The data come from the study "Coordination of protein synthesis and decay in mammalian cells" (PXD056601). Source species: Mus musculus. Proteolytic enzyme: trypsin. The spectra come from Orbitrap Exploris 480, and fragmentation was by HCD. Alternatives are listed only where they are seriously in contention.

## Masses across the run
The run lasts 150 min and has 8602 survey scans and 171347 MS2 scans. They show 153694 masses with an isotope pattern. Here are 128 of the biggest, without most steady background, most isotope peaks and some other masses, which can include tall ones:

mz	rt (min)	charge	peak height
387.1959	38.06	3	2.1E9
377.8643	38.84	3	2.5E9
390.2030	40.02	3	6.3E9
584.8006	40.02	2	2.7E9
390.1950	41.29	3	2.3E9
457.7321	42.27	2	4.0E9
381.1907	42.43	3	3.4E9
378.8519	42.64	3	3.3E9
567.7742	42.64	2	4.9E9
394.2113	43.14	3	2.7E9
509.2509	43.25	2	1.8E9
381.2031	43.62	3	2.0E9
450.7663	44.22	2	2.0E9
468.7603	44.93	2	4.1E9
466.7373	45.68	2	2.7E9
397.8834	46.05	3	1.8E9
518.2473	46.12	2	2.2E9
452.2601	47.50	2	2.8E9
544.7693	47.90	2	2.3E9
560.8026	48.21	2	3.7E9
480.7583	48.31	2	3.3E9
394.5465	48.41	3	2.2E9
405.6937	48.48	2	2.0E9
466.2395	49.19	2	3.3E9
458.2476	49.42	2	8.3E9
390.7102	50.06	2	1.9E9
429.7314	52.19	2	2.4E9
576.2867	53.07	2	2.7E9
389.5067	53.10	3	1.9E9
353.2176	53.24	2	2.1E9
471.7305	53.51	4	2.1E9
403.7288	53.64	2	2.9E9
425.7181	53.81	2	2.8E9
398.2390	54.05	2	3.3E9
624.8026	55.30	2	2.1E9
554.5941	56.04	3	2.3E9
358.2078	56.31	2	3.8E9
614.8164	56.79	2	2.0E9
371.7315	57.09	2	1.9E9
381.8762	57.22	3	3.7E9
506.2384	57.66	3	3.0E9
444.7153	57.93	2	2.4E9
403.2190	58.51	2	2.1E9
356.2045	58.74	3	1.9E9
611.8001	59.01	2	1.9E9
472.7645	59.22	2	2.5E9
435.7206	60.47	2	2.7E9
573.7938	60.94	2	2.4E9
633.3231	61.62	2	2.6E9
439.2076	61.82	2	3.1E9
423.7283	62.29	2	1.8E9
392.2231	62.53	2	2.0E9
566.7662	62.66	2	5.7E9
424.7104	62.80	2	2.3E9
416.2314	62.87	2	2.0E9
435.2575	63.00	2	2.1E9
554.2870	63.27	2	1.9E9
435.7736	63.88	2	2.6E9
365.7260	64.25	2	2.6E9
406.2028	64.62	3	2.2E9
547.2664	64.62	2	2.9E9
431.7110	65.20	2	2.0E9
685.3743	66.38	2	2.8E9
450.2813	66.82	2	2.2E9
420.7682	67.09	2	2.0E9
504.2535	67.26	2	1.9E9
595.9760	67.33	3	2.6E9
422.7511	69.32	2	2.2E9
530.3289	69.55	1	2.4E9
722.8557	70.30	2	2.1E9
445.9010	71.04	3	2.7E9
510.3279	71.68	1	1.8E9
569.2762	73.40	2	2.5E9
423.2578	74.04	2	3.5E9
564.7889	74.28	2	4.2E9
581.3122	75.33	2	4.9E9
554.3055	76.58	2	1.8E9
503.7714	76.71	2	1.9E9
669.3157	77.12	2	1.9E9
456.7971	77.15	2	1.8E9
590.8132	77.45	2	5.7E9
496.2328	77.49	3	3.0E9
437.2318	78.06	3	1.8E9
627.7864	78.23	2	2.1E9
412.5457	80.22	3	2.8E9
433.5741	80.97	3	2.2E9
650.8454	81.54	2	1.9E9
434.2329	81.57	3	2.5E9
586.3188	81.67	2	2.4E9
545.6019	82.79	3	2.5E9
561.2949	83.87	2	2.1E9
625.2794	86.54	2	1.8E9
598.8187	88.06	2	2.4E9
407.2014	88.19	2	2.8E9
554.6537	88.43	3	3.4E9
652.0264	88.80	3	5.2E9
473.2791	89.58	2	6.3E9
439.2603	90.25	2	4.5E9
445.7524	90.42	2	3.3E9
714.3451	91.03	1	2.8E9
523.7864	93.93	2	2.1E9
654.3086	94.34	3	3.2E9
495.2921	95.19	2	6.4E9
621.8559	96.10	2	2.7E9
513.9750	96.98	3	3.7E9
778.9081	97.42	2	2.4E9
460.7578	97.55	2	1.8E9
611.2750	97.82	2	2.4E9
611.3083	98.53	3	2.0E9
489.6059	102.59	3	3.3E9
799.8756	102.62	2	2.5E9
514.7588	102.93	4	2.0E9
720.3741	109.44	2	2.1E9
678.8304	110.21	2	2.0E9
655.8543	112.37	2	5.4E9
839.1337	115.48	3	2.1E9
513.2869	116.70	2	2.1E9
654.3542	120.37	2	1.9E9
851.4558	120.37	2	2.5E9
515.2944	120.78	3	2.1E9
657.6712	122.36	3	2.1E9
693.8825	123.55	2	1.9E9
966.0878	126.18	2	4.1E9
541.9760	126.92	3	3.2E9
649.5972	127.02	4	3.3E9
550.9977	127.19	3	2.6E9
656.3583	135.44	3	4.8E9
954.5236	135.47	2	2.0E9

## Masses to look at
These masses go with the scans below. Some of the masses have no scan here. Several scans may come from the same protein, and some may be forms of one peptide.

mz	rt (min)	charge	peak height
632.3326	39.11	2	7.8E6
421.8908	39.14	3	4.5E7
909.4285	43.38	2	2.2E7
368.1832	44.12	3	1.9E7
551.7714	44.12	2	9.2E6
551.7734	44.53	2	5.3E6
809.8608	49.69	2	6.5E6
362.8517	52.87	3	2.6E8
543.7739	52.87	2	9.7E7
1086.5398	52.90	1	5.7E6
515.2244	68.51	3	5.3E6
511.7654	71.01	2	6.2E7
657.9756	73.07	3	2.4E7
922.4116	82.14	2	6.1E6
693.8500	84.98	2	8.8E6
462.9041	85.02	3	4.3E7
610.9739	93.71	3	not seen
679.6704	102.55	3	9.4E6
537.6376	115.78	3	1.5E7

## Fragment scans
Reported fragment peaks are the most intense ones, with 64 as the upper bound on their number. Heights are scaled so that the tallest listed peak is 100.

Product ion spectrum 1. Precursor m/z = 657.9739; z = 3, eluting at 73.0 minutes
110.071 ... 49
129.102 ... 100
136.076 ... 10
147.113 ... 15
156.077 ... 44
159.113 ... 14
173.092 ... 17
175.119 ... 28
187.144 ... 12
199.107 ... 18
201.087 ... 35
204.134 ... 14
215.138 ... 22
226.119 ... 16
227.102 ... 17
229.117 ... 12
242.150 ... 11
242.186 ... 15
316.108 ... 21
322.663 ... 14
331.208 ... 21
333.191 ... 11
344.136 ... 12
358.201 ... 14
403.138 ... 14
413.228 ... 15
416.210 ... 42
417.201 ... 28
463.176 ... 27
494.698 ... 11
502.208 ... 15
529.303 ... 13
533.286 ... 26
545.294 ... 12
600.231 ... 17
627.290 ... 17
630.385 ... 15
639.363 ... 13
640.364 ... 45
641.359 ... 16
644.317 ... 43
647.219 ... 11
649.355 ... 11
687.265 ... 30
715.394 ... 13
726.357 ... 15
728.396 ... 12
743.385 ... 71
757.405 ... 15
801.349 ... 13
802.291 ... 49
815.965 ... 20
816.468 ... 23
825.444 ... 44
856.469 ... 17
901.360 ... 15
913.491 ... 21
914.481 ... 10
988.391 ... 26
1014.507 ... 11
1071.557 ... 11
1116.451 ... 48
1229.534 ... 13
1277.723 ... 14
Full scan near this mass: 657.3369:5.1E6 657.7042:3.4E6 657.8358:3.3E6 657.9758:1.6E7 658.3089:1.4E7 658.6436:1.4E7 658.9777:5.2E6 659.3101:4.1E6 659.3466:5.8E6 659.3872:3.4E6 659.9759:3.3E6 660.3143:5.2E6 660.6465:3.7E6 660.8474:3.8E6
Putative IDs:
- KLNC(cam)QVIGASVDSHFC(cam)H	high
Source protein: Peroxiredoxin-1 (Prdx1, P35700)
Assigned peaks:
ion	m/z
b6	743.385
y6	802.291
immonium H	110.071
y10	1116.451
y1	156.077
b5	644.317
y5	687.265
y3	463.176
y8	988.391
y2	316.108
b8	913.491
b7	856.469
y4	600.231
b5-NH3	627.290
b6-NH3	726.357
b2	242.186
y7	901.360
int NC(cam)QV	502.208
b5 2+	322.663
int NC(cam)Q	403.138
y11	1229.534
a6	715.394
y5 2+	344.136
b10	1071.557
int IGA	242.150
y8 2+	494.698

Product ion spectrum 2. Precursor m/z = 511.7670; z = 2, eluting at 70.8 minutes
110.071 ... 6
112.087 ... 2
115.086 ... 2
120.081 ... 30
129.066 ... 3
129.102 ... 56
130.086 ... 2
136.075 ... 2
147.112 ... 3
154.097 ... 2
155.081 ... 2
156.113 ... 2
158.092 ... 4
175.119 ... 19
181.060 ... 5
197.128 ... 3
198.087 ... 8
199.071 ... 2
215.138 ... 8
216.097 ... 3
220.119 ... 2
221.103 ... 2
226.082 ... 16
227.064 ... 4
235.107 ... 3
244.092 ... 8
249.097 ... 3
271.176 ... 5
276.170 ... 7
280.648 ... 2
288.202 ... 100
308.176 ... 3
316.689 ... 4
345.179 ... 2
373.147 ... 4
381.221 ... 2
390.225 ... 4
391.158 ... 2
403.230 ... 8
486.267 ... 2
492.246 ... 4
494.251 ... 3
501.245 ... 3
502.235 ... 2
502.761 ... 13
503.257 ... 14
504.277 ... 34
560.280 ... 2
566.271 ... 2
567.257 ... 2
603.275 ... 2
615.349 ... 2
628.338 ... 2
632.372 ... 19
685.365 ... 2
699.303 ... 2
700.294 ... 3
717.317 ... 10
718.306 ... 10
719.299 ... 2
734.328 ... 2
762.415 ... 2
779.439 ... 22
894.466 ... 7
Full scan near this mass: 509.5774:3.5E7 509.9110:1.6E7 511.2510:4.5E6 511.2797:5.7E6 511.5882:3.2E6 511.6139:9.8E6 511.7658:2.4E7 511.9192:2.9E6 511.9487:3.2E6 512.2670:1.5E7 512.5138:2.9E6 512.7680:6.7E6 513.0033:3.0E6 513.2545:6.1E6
Putative IDs:
- QDFKTDLR	high
Source protein: Histone H3.2 (H3c2, P84228) (or a close relative)
Assigned peaks:
ion	m/z
y2	288.202
y4	504.277
immonium F	120.081
y6	779.439
y5	632.372
y1	175.119
b2-H2O	226.082
p-NH3 2+	503.257
p-H2O 2+	502.761
b6-H2O	717.317
b6-NH3	718.306
b2	244.092
y3	403.230
y7	894.466
int FK	276.170
y2-NH3	271.176
b2-NH3	227.064
y6 2+	390.225
int DFKT	492.246
y1-NH3	158.092
y5 2+	316.689
b3-H2O	373.147
a2	216.097
b4-H2O	501.245
y5-NH3 2+	308.176
y4-H2O	486.267
y5-NH3	615.349
b5-NH3	603.275
b3	391.158
int KTD	345.179
y6-NH3	762.415
immonium R-NH3	112.087
y6-H2O 2+	381.221

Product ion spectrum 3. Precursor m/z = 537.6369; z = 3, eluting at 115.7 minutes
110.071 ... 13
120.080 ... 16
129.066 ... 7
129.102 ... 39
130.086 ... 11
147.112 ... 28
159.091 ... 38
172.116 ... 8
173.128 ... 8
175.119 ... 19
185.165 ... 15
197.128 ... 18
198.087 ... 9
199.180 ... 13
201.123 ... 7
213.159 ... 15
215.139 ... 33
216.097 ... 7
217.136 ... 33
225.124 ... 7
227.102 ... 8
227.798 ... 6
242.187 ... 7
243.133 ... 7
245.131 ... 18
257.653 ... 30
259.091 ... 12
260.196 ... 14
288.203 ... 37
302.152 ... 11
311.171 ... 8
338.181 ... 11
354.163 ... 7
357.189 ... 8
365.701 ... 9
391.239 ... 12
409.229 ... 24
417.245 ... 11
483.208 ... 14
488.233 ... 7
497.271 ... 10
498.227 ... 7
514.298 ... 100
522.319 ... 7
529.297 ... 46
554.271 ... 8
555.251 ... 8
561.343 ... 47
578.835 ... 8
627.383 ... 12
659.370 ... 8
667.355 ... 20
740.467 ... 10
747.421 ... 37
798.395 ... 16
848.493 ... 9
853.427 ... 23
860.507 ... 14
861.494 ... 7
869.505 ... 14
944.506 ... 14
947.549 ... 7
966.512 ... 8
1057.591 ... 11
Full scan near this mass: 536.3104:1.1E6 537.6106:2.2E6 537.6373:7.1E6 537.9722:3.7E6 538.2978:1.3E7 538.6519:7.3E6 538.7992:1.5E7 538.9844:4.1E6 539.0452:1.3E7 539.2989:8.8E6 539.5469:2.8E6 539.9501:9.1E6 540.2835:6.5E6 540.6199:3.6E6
Putative IDs:
- EIEELKELLPEIR	high
Source protein: Nuclear autoantigenic sperm protein (Nasp, Q99MD9)
Assigned peaks:
ion	m/z
y4	514.298
y2	288.203
a2	215.139
y4 2+	257.653
b7-H2O	853.427
y1	175.119
y7	869.505
b4-H2O	483.208
y5	627.383
y3	417.245
y6	740.467
y4-NH3	497.271
b8-H2O	966.512
b3-H2O	354.163
b2-H2O	225.124
b2	243.133
Likely also present: QSLWGLMIK, 2+, precursor 538.30. Ions: y1 147.112, b2 216.097, y2 260.196, y3 391.239, y5 561.343, y6 747.421, y7 860.507

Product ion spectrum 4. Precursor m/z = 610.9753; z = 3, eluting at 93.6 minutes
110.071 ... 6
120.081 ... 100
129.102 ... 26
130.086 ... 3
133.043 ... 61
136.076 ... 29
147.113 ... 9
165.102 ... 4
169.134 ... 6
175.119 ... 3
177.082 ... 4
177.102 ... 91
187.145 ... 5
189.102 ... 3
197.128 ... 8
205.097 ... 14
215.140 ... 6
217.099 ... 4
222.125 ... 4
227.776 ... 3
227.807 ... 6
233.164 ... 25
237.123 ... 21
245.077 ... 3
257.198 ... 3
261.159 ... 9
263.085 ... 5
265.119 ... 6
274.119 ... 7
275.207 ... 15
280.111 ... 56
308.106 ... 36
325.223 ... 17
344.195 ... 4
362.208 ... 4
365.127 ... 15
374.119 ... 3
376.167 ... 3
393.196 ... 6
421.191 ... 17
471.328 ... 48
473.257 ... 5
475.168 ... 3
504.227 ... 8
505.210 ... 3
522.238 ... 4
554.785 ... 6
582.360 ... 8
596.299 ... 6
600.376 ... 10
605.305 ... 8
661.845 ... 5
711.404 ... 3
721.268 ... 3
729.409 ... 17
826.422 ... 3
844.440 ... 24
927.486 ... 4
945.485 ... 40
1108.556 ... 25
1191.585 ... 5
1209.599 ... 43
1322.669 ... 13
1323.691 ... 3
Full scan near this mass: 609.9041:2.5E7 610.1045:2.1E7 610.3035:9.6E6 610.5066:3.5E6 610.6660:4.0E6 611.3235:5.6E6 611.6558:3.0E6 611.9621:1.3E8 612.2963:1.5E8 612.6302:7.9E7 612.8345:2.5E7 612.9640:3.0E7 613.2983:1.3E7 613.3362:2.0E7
Putative IDs:
- HEFILTGFTKHPEM(ox)K	low
Source protein: Olfactory receptor (Or5k1b, Q8VGQ9), if the peptide is right
Assigned peaks:
ion	m/z
immonium F	120.081
b8	945.485
y1-H2O	129.102
y1	147.113
p-NH3 3+	605.305
y6 2+	393.196
immonium H	110.071
y10 2+	596.299
y12 3+	473.257
y10	1191.585
b8-H2O	927.486
y1-NH3	130.086
Likely also present: GFC(cam)FITYTDEEPVKK, 3+, precursor 611.96. Ions: b2 205.097, y2 275.207, b3 365.127, y4 471.328, y5 600.376, y7 844.440, y9 1108.556, y10 1209.599

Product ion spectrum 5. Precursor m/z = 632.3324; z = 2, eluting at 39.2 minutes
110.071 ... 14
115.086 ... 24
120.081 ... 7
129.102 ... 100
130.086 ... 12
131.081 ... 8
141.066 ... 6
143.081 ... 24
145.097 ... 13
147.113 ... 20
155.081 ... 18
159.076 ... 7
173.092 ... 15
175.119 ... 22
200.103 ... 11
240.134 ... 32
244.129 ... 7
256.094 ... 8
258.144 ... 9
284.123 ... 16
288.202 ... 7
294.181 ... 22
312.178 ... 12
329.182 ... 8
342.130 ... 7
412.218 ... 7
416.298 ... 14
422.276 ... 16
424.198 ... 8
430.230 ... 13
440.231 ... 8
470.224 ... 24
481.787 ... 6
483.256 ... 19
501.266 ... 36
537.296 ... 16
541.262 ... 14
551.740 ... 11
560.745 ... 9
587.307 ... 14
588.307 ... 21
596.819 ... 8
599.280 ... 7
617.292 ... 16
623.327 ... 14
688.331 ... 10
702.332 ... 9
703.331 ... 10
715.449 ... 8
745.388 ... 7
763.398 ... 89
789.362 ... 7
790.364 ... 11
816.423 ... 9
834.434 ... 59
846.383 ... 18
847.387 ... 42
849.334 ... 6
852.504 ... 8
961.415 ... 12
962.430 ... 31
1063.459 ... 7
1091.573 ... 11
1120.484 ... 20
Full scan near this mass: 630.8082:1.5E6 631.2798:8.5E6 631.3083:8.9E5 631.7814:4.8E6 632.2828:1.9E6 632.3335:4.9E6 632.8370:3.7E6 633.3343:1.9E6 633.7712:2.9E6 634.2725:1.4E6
Putative IDs:
- ATEKAPEDKFK	high
Source protein: Nuclear autoantigenic sperm protein (Nasp, Q99MD9)
Assigned peaks:
ion	m/z
y1-H2O	129.102
y6	763.398
y7	834.434
b5	501.266
int EK-H2O	240.134
int PEDK	470.224
y2	294.181
y1	147.113
b5-H2O	483.256
b2-H2O	155.081
y3	422.276
b3-H2O	284.123
int PEDKF	617.292
b2	173.092
p-H2O 2+	623.327
b4	430.230
a2	145.097
y1-NH3	130.086
y9	1091.573
int EK	258.144
y7-H2O	816.423
y10 2+	596.819
int EKA	329.182
y6-H2O	745.388
int DK	244.129
immonium F	120.081
int PED	342.130
b4-H2O	412.218
Likely also present: AAGTDGSDFQHR, 2+, precursor 631.28. Ions: b2 143.081, y1 175.119, b3 200.103, y2 312.178, y4 587.307, y5 702.332, y6 789.362, y7 846.383, y8 961.415

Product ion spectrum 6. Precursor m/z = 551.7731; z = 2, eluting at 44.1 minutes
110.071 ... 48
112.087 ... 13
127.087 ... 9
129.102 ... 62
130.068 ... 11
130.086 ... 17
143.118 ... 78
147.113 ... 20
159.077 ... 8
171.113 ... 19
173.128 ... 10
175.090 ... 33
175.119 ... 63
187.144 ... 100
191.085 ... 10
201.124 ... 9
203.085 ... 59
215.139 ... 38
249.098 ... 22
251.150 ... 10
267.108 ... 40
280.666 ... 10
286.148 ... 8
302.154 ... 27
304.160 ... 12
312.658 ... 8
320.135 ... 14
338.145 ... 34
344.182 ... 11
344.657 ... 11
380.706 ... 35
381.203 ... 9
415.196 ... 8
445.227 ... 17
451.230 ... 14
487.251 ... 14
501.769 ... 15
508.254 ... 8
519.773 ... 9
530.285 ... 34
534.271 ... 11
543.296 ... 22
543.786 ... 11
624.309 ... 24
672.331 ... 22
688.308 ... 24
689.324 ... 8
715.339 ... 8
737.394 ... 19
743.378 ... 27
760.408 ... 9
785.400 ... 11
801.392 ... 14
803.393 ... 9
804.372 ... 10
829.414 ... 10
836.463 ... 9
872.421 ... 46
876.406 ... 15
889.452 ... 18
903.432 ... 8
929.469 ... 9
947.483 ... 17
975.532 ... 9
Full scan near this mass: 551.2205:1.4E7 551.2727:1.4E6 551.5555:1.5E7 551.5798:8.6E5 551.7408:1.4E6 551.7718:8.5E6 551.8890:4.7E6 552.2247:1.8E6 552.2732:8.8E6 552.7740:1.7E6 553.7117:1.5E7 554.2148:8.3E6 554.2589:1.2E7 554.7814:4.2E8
Putative IDs:
- MAVLHEQM(ox)K	high
Source protein: Nuclear autoantigenic sperm protein (Nasp, Q99MD9)
Assigned peaks:
ion	m/z
y1-H2O	129.102
b2	203.085
immonium H	110.071
a2	175.090
b3	302.154
y5-CH4SO	624.309
y5	688.308
y1	147.113
y6-CH4SO	737.394
y1-NH3	130.086
y6	801.392
y4-CH4SO	487.251
y5 2+	344.657
p-CH4SO 2+	519.773
y7-CH4SO	836.463
y5-CH4SO 2+	312.658

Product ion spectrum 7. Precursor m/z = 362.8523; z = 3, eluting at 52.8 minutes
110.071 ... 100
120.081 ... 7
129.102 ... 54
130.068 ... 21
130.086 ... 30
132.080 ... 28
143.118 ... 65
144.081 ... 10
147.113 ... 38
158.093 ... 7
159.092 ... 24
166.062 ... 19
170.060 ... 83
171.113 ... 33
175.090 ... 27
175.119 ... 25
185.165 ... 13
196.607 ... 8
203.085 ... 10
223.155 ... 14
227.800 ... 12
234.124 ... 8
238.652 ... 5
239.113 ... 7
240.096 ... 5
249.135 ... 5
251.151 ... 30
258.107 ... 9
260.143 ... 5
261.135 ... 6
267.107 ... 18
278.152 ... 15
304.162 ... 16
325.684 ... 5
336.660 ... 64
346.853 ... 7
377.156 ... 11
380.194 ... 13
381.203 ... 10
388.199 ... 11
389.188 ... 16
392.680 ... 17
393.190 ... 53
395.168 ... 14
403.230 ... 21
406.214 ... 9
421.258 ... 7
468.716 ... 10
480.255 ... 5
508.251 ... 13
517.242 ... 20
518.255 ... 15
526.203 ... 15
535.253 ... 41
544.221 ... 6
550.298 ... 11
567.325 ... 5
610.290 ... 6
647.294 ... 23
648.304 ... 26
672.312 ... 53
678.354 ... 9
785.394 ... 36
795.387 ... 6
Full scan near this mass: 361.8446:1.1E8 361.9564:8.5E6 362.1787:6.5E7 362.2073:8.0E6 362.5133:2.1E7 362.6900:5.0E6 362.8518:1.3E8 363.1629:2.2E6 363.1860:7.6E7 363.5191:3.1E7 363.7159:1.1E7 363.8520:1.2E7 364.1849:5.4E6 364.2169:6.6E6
Against scan 6, this peptide measures about 16.00 Da lighter. The peaks in common include scan 6's b2 and y1. Shifted by that mass, divided by the ion's charge: that scan's y5 to 672.312, y5 2+ to 336.660, y6 to 785.394.
Putative IDs:
- MAVLHEQMK	high
Source protein: Nuclear autoantigenic sperm protein (Nasp, Q99MD9)
Assigned peaks:
ion	m/z
immonium H	110.071
y5 2+	336.660
y1-H2O	129.102
y5	672.312
y4	535.253
y1	147.113
y6	785.394
y1-NH3	130.086
a2	175.090
y4-H2O	517.242
y3-NH3	389.188
int HEQM	526.203
y2	278.152
int HEQ	395.168
int LHE	380.194
int LHEQ	508.251
y3-H2O	388.199
int HEQ-H2O	377.156
b2	203.085
y3	406.214
int AVLH	421.258
y2-H2O	260.143

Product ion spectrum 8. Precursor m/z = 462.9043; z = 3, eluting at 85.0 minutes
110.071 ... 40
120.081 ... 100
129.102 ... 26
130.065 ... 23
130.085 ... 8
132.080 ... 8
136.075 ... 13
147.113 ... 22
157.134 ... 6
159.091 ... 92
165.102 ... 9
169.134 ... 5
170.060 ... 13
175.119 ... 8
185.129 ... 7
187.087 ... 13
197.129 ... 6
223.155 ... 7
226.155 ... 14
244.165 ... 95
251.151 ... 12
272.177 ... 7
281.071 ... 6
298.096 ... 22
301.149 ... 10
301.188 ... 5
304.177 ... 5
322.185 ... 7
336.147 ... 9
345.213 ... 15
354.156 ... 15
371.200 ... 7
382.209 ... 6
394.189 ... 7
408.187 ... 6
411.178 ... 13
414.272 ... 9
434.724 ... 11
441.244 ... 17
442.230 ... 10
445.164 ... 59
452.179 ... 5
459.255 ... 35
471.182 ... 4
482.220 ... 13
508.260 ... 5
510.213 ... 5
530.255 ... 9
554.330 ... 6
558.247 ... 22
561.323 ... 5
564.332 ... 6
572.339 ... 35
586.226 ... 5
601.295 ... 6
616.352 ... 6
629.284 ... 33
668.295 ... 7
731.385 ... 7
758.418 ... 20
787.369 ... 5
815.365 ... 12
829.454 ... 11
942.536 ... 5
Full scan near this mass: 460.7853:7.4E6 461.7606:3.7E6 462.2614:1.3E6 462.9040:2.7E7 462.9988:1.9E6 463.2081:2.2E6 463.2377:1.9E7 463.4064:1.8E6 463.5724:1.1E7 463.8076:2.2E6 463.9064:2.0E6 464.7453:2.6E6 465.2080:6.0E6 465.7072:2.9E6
Putative IDs:
- FC(cam)HLAWINTPK	high
Source protein: Peroxiredoxin-1 (Prdx1, P35700)
Assigned peaks:
ion	m/z
immonium F	120.081
y2	244.165
immonium W	159.091
b3	445.164
immonium H	110.071
y5	572.339
y4	459.255
b5	629.284
y1-H2O	129.102
int C(cam)H	298.096
y1	147.113
b4	558.247
y6	758.418
y4-H2O	441.244
y3	345.213
y2-H2O	226.155
int C(cam)HLA	482.220
int C(cam)HL	411.178
int HL	251.151
b6	815.365
y7	829.454
y4-NH3	442.230
a4	530.255
y1-NH3	130.085
int HLA	322.185
y6-NH3 2+	371.200
int HL-CO	223.155
int LA	185.129
b6 2+	408.187
y5-H2O	554.330
int LA-CO	157.134
a6	787.369
y8	942.536

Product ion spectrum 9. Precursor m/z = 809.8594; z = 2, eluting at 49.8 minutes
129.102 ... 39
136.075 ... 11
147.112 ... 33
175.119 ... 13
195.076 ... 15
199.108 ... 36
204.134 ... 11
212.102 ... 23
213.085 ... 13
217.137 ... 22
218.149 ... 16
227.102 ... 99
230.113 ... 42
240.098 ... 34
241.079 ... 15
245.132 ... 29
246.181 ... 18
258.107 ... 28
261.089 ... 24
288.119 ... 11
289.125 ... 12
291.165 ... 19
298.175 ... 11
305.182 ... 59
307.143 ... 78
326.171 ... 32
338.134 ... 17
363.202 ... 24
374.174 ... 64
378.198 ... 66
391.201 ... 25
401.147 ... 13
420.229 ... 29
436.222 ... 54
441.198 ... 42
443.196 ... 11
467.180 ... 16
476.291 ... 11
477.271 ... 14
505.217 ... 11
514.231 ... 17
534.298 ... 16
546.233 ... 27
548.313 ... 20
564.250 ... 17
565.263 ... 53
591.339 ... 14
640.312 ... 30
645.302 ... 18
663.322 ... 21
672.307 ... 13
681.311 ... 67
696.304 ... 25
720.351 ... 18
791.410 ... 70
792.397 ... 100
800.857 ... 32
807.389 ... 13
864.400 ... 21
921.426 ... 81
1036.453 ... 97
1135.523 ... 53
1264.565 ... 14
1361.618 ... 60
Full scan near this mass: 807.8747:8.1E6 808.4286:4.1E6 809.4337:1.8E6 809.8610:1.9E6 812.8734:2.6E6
Putative IDs:
- QEPEVN(deam)GGSGDAVSSGK	high
Source protein: Nuclear autoantigenic sperm protein (Nasp, Q99MD9)
Assigned peaks:
ion	m/z
int EP	227.102
y12	1036.453
y11	921.426
y15 2+	681.311
y4	378.198
y15	1361.618
y13	1135.523
b5-H2O	565.263
int PEVN(deam)	441.198
a2	230.113
y1-H2O	129.102
int EP-CO	199.108
b2-H2O	240.098
y1	147.112
p-H2O 2+	800.857
int PEV	326.171
b2	258.107
y7	663.322
y10	864.400
y3	291.165
y8	720.351
b3-NH3	338.134
b4-NH3	467.180
b2-NH3	241.079
y14	1264.565
y5	477.271
y9	807.389
y15-H2O 2+	672.307
y2	204.134

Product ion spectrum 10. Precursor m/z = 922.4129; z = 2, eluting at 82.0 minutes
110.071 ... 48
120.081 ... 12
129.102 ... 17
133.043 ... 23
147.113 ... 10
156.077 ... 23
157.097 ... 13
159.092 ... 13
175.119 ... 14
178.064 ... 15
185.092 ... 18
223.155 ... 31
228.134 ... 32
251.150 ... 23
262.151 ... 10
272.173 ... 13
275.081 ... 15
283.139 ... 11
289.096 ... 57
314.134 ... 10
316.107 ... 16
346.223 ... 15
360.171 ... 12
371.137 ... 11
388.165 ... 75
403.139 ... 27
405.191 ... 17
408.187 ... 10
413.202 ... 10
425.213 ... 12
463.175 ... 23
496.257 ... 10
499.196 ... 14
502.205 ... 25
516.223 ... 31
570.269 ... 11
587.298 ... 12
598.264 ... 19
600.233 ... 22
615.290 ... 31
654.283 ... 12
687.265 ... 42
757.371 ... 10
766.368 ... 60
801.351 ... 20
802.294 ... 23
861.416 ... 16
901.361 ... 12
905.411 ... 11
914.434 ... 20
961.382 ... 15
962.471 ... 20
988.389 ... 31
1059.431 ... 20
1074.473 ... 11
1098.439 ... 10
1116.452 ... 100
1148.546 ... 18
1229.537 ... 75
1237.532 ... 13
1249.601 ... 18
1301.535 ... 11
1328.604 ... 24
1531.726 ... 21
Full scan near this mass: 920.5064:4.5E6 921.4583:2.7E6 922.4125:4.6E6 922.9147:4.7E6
Against scan 1, this peptide measures about 128.09 Da lighter. Shared peaks include that scan's y3, y4, y5, y6, y7, y8, y10 and y11. Moved by the same mass: that scan's b5 to 516.223 (b4 here), b6 to 615.290 (b5 here).
Putative IDs:
- LNC(cam)QVIGASVDSHFC(cam)H	high
Source protein: Peroxiredoxin-1 (Prdx1, P35700)
Assigned peaks:
ion	m/z
y10	1116.452
y11	1229.537
b3	388.165
int C(cam)Q	289.096
immonium H	110.071
y5	687.265
b2	228.134
b5	615.290
b4	516.223
y8	988.389
int NC(cam)Q	403.139
int NC(cam)QV	502.205
y12	1328.604
y6	802.294
immonium C(cam)	133.043
y1	156.077
y3	463.175
y4	600.233
y9	1059.431
b5-NH3	598.264
y2	316.107
int NC(cam)	275.081
b4-NH3	499.196
immonium F	120.081
a5	587.298
a3	360.171
y7	901.361
b3-NH3	371.137
y10-H2O	1098.439

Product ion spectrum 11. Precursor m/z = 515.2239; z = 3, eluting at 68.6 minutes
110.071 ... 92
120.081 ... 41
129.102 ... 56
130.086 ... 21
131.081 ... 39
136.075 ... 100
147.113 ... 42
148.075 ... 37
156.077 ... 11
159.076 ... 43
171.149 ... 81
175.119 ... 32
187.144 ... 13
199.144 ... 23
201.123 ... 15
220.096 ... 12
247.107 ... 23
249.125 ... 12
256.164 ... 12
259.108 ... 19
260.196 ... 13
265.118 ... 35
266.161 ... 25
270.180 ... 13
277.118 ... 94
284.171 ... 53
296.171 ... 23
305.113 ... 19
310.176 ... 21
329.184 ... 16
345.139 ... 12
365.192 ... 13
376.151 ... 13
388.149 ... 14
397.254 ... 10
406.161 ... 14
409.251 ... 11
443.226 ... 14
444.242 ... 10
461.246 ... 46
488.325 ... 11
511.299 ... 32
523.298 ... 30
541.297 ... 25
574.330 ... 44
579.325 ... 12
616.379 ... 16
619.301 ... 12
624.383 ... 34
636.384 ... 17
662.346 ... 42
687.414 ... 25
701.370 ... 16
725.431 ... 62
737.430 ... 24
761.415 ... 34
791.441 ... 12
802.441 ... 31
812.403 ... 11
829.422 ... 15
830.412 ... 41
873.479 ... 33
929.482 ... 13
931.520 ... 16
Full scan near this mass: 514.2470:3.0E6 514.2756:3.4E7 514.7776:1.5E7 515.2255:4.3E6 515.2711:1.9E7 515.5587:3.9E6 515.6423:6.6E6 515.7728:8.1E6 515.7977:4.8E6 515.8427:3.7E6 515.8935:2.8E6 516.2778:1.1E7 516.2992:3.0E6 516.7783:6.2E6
Putative IDs: unknown

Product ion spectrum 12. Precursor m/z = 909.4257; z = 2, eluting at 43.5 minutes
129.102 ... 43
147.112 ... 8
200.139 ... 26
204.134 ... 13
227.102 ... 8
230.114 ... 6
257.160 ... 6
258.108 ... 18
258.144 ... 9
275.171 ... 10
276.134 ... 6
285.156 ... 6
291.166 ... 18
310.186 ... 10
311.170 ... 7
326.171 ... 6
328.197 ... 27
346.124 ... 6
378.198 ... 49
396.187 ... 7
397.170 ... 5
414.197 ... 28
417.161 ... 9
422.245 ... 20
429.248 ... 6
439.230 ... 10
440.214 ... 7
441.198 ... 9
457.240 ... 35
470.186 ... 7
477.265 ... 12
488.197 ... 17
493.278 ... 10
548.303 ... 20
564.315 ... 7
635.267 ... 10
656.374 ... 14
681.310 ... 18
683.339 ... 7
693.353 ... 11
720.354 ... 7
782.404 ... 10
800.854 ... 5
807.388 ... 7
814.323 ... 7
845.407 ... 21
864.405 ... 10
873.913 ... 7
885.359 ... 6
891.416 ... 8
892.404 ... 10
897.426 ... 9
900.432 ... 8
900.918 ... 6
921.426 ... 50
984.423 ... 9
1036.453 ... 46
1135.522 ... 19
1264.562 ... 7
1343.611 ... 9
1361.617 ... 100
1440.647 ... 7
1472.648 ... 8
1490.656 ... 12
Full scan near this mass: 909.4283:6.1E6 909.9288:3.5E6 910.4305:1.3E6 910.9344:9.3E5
Against scan 9, this peptide measures about 199.13 Da heavier. Shared peaks include that scan's y9, y10, y11, y12, y13, y14, y15 and y15 2+. Shifted by that mass: scan 9's b2 to 457.240 (b4 here).
Putative IDs:
- AKQEPEVN(deam)GGSGDAVSSGK	high
Source protein: Nuclear autoantigenic sperm protein (Nasp, Q99MD9)
Assigned peaks:
ion	m/z
y15	1361.617
y11	921.426
y4	378.198
y12	1036.453
y1-H2O	129.102
b4	457.240
b3	328.197
b2	200.139
y6	548.303
y13	1135.522
y15 2+	681.310
int QE	258.108
y3	291.166
y2	204.134
y16	1490.656
y5	477.265
b7	782.404
b4-H2O	439.230
y10	864.405
b3-H2O	310.186
b8	897.426
int AVS	258.144
int PEVN(deam)	441.198
y15-H2O	1343.611
y1	147.112
y16-H2O	1472.648
int EP	227.102
y18 2+	873.913
b4-NH3	440.214
y8	720.354
b6	683.339
y14	1264.562
y9	807.388
b3-NH3	311.170
b15	1440.647
p-NH3 2+	900.918
int QE-CO	230.114
int PEV	326.171
int KQ	257.160
a4	429.248
y17-H2O 2+	800.854

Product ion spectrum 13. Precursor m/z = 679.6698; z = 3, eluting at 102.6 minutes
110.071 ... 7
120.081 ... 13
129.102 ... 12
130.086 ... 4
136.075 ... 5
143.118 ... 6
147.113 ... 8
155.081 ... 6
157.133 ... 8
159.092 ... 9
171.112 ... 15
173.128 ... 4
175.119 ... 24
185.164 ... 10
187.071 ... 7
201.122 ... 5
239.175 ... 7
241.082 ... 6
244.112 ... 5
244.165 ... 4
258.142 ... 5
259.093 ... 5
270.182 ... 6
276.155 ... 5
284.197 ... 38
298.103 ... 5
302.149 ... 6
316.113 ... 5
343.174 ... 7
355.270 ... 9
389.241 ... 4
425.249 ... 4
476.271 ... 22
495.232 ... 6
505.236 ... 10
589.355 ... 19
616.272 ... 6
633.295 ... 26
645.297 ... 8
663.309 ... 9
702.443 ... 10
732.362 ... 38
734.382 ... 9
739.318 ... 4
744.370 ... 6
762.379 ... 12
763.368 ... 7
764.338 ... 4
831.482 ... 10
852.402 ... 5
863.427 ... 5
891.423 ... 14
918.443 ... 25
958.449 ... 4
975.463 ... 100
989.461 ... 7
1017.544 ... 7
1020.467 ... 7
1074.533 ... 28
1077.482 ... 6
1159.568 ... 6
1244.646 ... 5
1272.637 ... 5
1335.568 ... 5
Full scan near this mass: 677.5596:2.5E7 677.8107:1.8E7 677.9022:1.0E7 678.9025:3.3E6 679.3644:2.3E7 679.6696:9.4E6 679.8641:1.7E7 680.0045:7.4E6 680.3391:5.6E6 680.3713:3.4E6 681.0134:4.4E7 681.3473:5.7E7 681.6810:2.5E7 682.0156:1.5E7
Putative IDs:
- EFRETVEEGEEIISLEK	high
Source protein: Nuclear autoantigenic sperm protein (Nasp, Q99MD9)
Assigned peaks:
ion	m/z
y4	476.271
y5	589.355
b7	891.423
immonium F	120.081
y1-H2O	129.102
b6	762.379
y6	702.443
y7	831.482
b5	663.309
a6	734.382
y1	147.113
b5-H2O	645.297
b8	1020.467
y9	1017.544
b6-H2O	744.370
b9	1077.482
int EEG	316.113
int EEG-H2O	298.103
y2-H2O	258.142
y2	276.155
b11	1335.568
a7	863.427
y3	389.241
y1-NH3	130.086

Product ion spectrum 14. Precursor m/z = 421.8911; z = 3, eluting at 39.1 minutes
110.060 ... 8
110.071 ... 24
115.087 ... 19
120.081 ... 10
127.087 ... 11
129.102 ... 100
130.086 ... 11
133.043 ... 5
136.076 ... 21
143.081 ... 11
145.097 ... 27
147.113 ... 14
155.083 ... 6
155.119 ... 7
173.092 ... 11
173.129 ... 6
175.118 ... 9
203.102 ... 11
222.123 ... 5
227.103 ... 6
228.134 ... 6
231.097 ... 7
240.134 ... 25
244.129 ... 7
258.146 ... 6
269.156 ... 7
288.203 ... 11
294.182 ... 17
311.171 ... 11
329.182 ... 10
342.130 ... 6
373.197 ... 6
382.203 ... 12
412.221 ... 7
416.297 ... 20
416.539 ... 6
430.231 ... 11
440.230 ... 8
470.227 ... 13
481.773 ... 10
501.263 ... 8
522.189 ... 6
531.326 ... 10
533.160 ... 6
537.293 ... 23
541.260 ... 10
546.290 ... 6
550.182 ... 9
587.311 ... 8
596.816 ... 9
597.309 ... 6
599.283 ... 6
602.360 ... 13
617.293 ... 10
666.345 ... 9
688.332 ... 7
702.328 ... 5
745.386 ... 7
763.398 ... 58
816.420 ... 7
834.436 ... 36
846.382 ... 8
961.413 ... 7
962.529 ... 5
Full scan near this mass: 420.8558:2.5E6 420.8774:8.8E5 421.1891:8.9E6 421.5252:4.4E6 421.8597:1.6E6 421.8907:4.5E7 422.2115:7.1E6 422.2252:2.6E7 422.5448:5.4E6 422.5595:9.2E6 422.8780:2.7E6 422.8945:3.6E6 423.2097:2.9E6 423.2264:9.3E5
The same neutral mass as scan 5, at another charge and at about the same time. Shared peaks include scan 5's b2, b4, b5, y1, y2, y6, y7 and y10 2+.
Putative IDs:
- ATEKAPEDKFK	high
Source protein: Nuclear autoantigenic sperm protein (Nasp, Q99MD9)
Assigned peaks:
ion	m/z
y1-H2O	129.102
y6	763.398
y7	834.436
a2	145.097
y2	294.182
y1	147.113
int PEDK	470.227
y6 2+	382.203
b2	173.092
y1-NH3	130.086
int EKA-H2O	311.171
b4	430.231
immonium F	120.081
int EKA	329.182
int PEDKF	617.293
y8 2+	481.773
y10 2+	596.816
y5	666.345
b5	501.263
b4-H2O	412.221
y7-H2O	816.420
y4 2+	269.156
y6-H2O	745.386
y9 2+	546.290
int PED	342.130
b2-H2O	155.083
y6-H2O 2+	373.197
y8	962.529

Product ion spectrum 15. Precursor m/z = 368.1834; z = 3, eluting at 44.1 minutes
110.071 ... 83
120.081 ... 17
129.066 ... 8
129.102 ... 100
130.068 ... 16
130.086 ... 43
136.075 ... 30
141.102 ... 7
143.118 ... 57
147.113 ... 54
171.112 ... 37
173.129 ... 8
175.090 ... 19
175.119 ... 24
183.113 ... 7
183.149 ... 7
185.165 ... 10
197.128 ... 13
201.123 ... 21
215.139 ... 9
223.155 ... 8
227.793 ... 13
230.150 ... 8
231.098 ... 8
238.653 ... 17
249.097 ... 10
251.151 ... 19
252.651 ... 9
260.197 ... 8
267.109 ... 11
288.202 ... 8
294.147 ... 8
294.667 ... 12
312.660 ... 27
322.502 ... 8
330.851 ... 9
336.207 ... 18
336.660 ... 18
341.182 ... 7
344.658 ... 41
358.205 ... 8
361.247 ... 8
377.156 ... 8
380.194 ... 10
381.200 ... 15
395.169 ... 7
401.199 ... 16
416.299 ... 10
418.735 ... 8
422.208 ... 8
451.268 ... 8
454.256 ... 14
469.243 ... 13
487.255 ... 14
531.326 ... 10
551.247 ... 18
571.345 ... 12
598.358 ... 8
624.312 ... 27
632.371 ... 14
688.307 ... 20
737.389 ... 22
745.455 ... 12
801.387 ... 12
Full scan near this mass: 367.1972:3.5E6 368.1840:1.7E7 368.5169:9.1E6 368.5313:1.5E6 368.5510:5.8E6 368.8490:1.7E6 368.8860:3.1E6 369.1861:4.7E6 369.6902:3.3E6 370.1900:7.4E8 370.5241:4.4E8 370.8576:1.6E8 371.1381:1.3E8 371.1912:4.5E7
The same neutral mass as scan 6, in a different charge state and at about the same time. Recurring here: scan 6's y1, y5, y5 2+ and y6.
Putative IDs:
- MAVLHEQM(ox)K	high
Source protein: Nuclear autoantigenic sperm protein (Nasp, Q99MD9)
Assigned peaks:
ion	m/z
y1-H2O	129.102
immonium H	110.071
y1	147.113
y1-NH3	130.086
y5 2+	344.658
y5-CH4SO	624.312
y5-CH4SO 2+	312.660
y6-CH4SO	737.389
y5	688.307
a2	175.090
y4	551.247
y6 2+	401.199
y6	801.387
int LHE	380.194
y2	294.147
y2-CH4SO	230.150
y3	422.208
y3-CH4SO	358.205
int HEQ-H2O	377.156
int HEQ	395.169

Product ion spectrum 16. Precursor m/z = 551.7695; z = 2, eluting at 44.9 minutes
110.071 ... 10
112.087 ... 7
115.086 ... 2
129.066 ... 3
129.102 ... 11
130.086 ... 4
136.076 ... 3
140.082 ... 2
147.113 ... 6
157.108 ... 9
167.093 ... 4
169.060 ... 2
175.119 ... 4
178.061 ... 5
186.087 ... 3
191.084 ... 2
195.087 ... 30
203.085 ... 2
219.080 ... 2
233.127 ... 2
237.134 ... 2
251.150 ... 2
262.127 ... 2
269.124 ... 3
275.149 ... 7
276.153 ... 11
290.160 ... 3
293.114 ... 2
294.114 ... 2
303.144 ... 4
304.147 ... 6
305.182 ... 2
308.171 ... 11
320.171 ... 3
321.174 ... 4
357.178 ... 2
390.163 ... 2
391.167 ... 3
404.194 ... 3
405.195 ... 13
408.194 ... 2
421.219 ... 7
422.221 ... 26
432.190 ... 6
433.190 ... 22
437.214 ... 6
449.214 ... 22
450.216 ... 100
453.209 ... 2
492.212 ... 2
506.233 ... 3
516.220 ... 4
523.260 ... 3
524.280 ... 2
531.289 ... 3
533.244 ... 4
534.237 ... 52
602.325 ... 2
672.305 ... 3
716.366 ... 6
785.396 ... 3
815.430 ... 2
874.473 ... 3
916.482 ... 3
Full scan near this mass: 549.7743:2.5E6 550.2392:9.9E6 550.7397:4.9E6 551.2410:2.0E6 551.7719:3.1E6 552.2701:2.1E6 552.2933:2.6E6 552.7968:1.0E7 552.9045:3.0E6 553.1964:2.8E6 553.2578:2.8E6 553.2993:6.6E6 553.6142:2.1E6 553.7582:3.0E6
Against scan 7, this peptide measures about 15.99 Da heavier. Shared peaks include that scan's y1, y5 and y6. Moved by the same mass: that scan's b2 to 219.080.
Putative IDs:
- M(ox)AVLHEQMK	fairly high
- MAVLHEQM(ox)K	very low
These differ only in where the modification sits.
Source protein: Nuclear autoantigenic sperm protein (Nasp, Q99MD9)
Assigned peaks (top candidate):
ion	m/z
y1-H2O	129.102
immonium H	110.071
y1	147.113
y1-NH3	130.086
b7-H2O 2+	404.194
y6	785.396
y5	672.305
b2	219.080
a2	191.084

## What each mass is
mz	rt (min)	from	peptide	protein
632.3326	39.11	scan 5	ATEKAPEDKFK	Nasp
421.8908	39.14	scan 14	ATEKAPEDKFK	Nasp
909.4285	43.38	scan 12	AKQEPEVN(deam)GGSGDAVSSGK	Nasp
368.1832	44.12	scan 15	MAVLHEQM(ox)K	Nasp
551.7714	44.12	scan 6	MAVLHEQM(ox)K	Nasp
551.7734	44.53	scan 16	M(ox)AVLHEQMK (site uncertain)	Nasp
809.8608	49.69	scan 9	QEPEVN(deam)GGSGDAVSSGK	Nasp
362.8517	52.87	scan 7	MAVLHEQMK	Nasp
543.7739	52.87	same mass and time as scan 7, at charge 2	MAVLHEQMK	Nasp
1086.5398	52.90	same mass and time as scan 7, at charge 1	MAVLHEQMK	Nasp
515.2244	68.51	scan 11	not assigned	-
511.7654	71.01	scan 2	QDFKTDLR	H3c2 (or a close relative)
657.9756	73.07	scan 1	KLNC(cam)QVIGASVDSHFC(cam)H	Prdx1
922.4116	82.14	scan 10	LNC(cam)QVIGASVDSHFC(cam)H	Prdx1
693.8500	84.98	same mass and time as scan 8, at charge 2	FC(cam)HLAWINTPK	Prdx1
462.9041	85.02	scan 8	FC(cam)HLAWINTPK	Prdx1
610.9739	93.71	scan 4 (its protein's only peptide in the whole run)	HEFILTGFTKHPEM(ox)K (only a guess)	Or5k1b, if the peptide is right (rests on one peptide)
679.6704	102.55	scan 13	EFRETVEEGEEIISLEK	Nasp
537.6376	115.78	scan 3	EIEELKELLPEIR	Nasp

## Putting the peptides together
- Scans 1, 8 and 10: 3 peptides of Peroxiredoxin-1 (Prdx1, P35700). These scans cover residues 68-92 of its 199 residues.
- Scans 3, 5, 6, 7, 9, 12, 13, 14, 15 and 16: 6 peptides of Nuclear autoantigenic sperm protein (Nasp, Q99MD9). These scans cover residues 252-268, 433-443, 604-612, 624-636 and 721-739 of its 773 residues.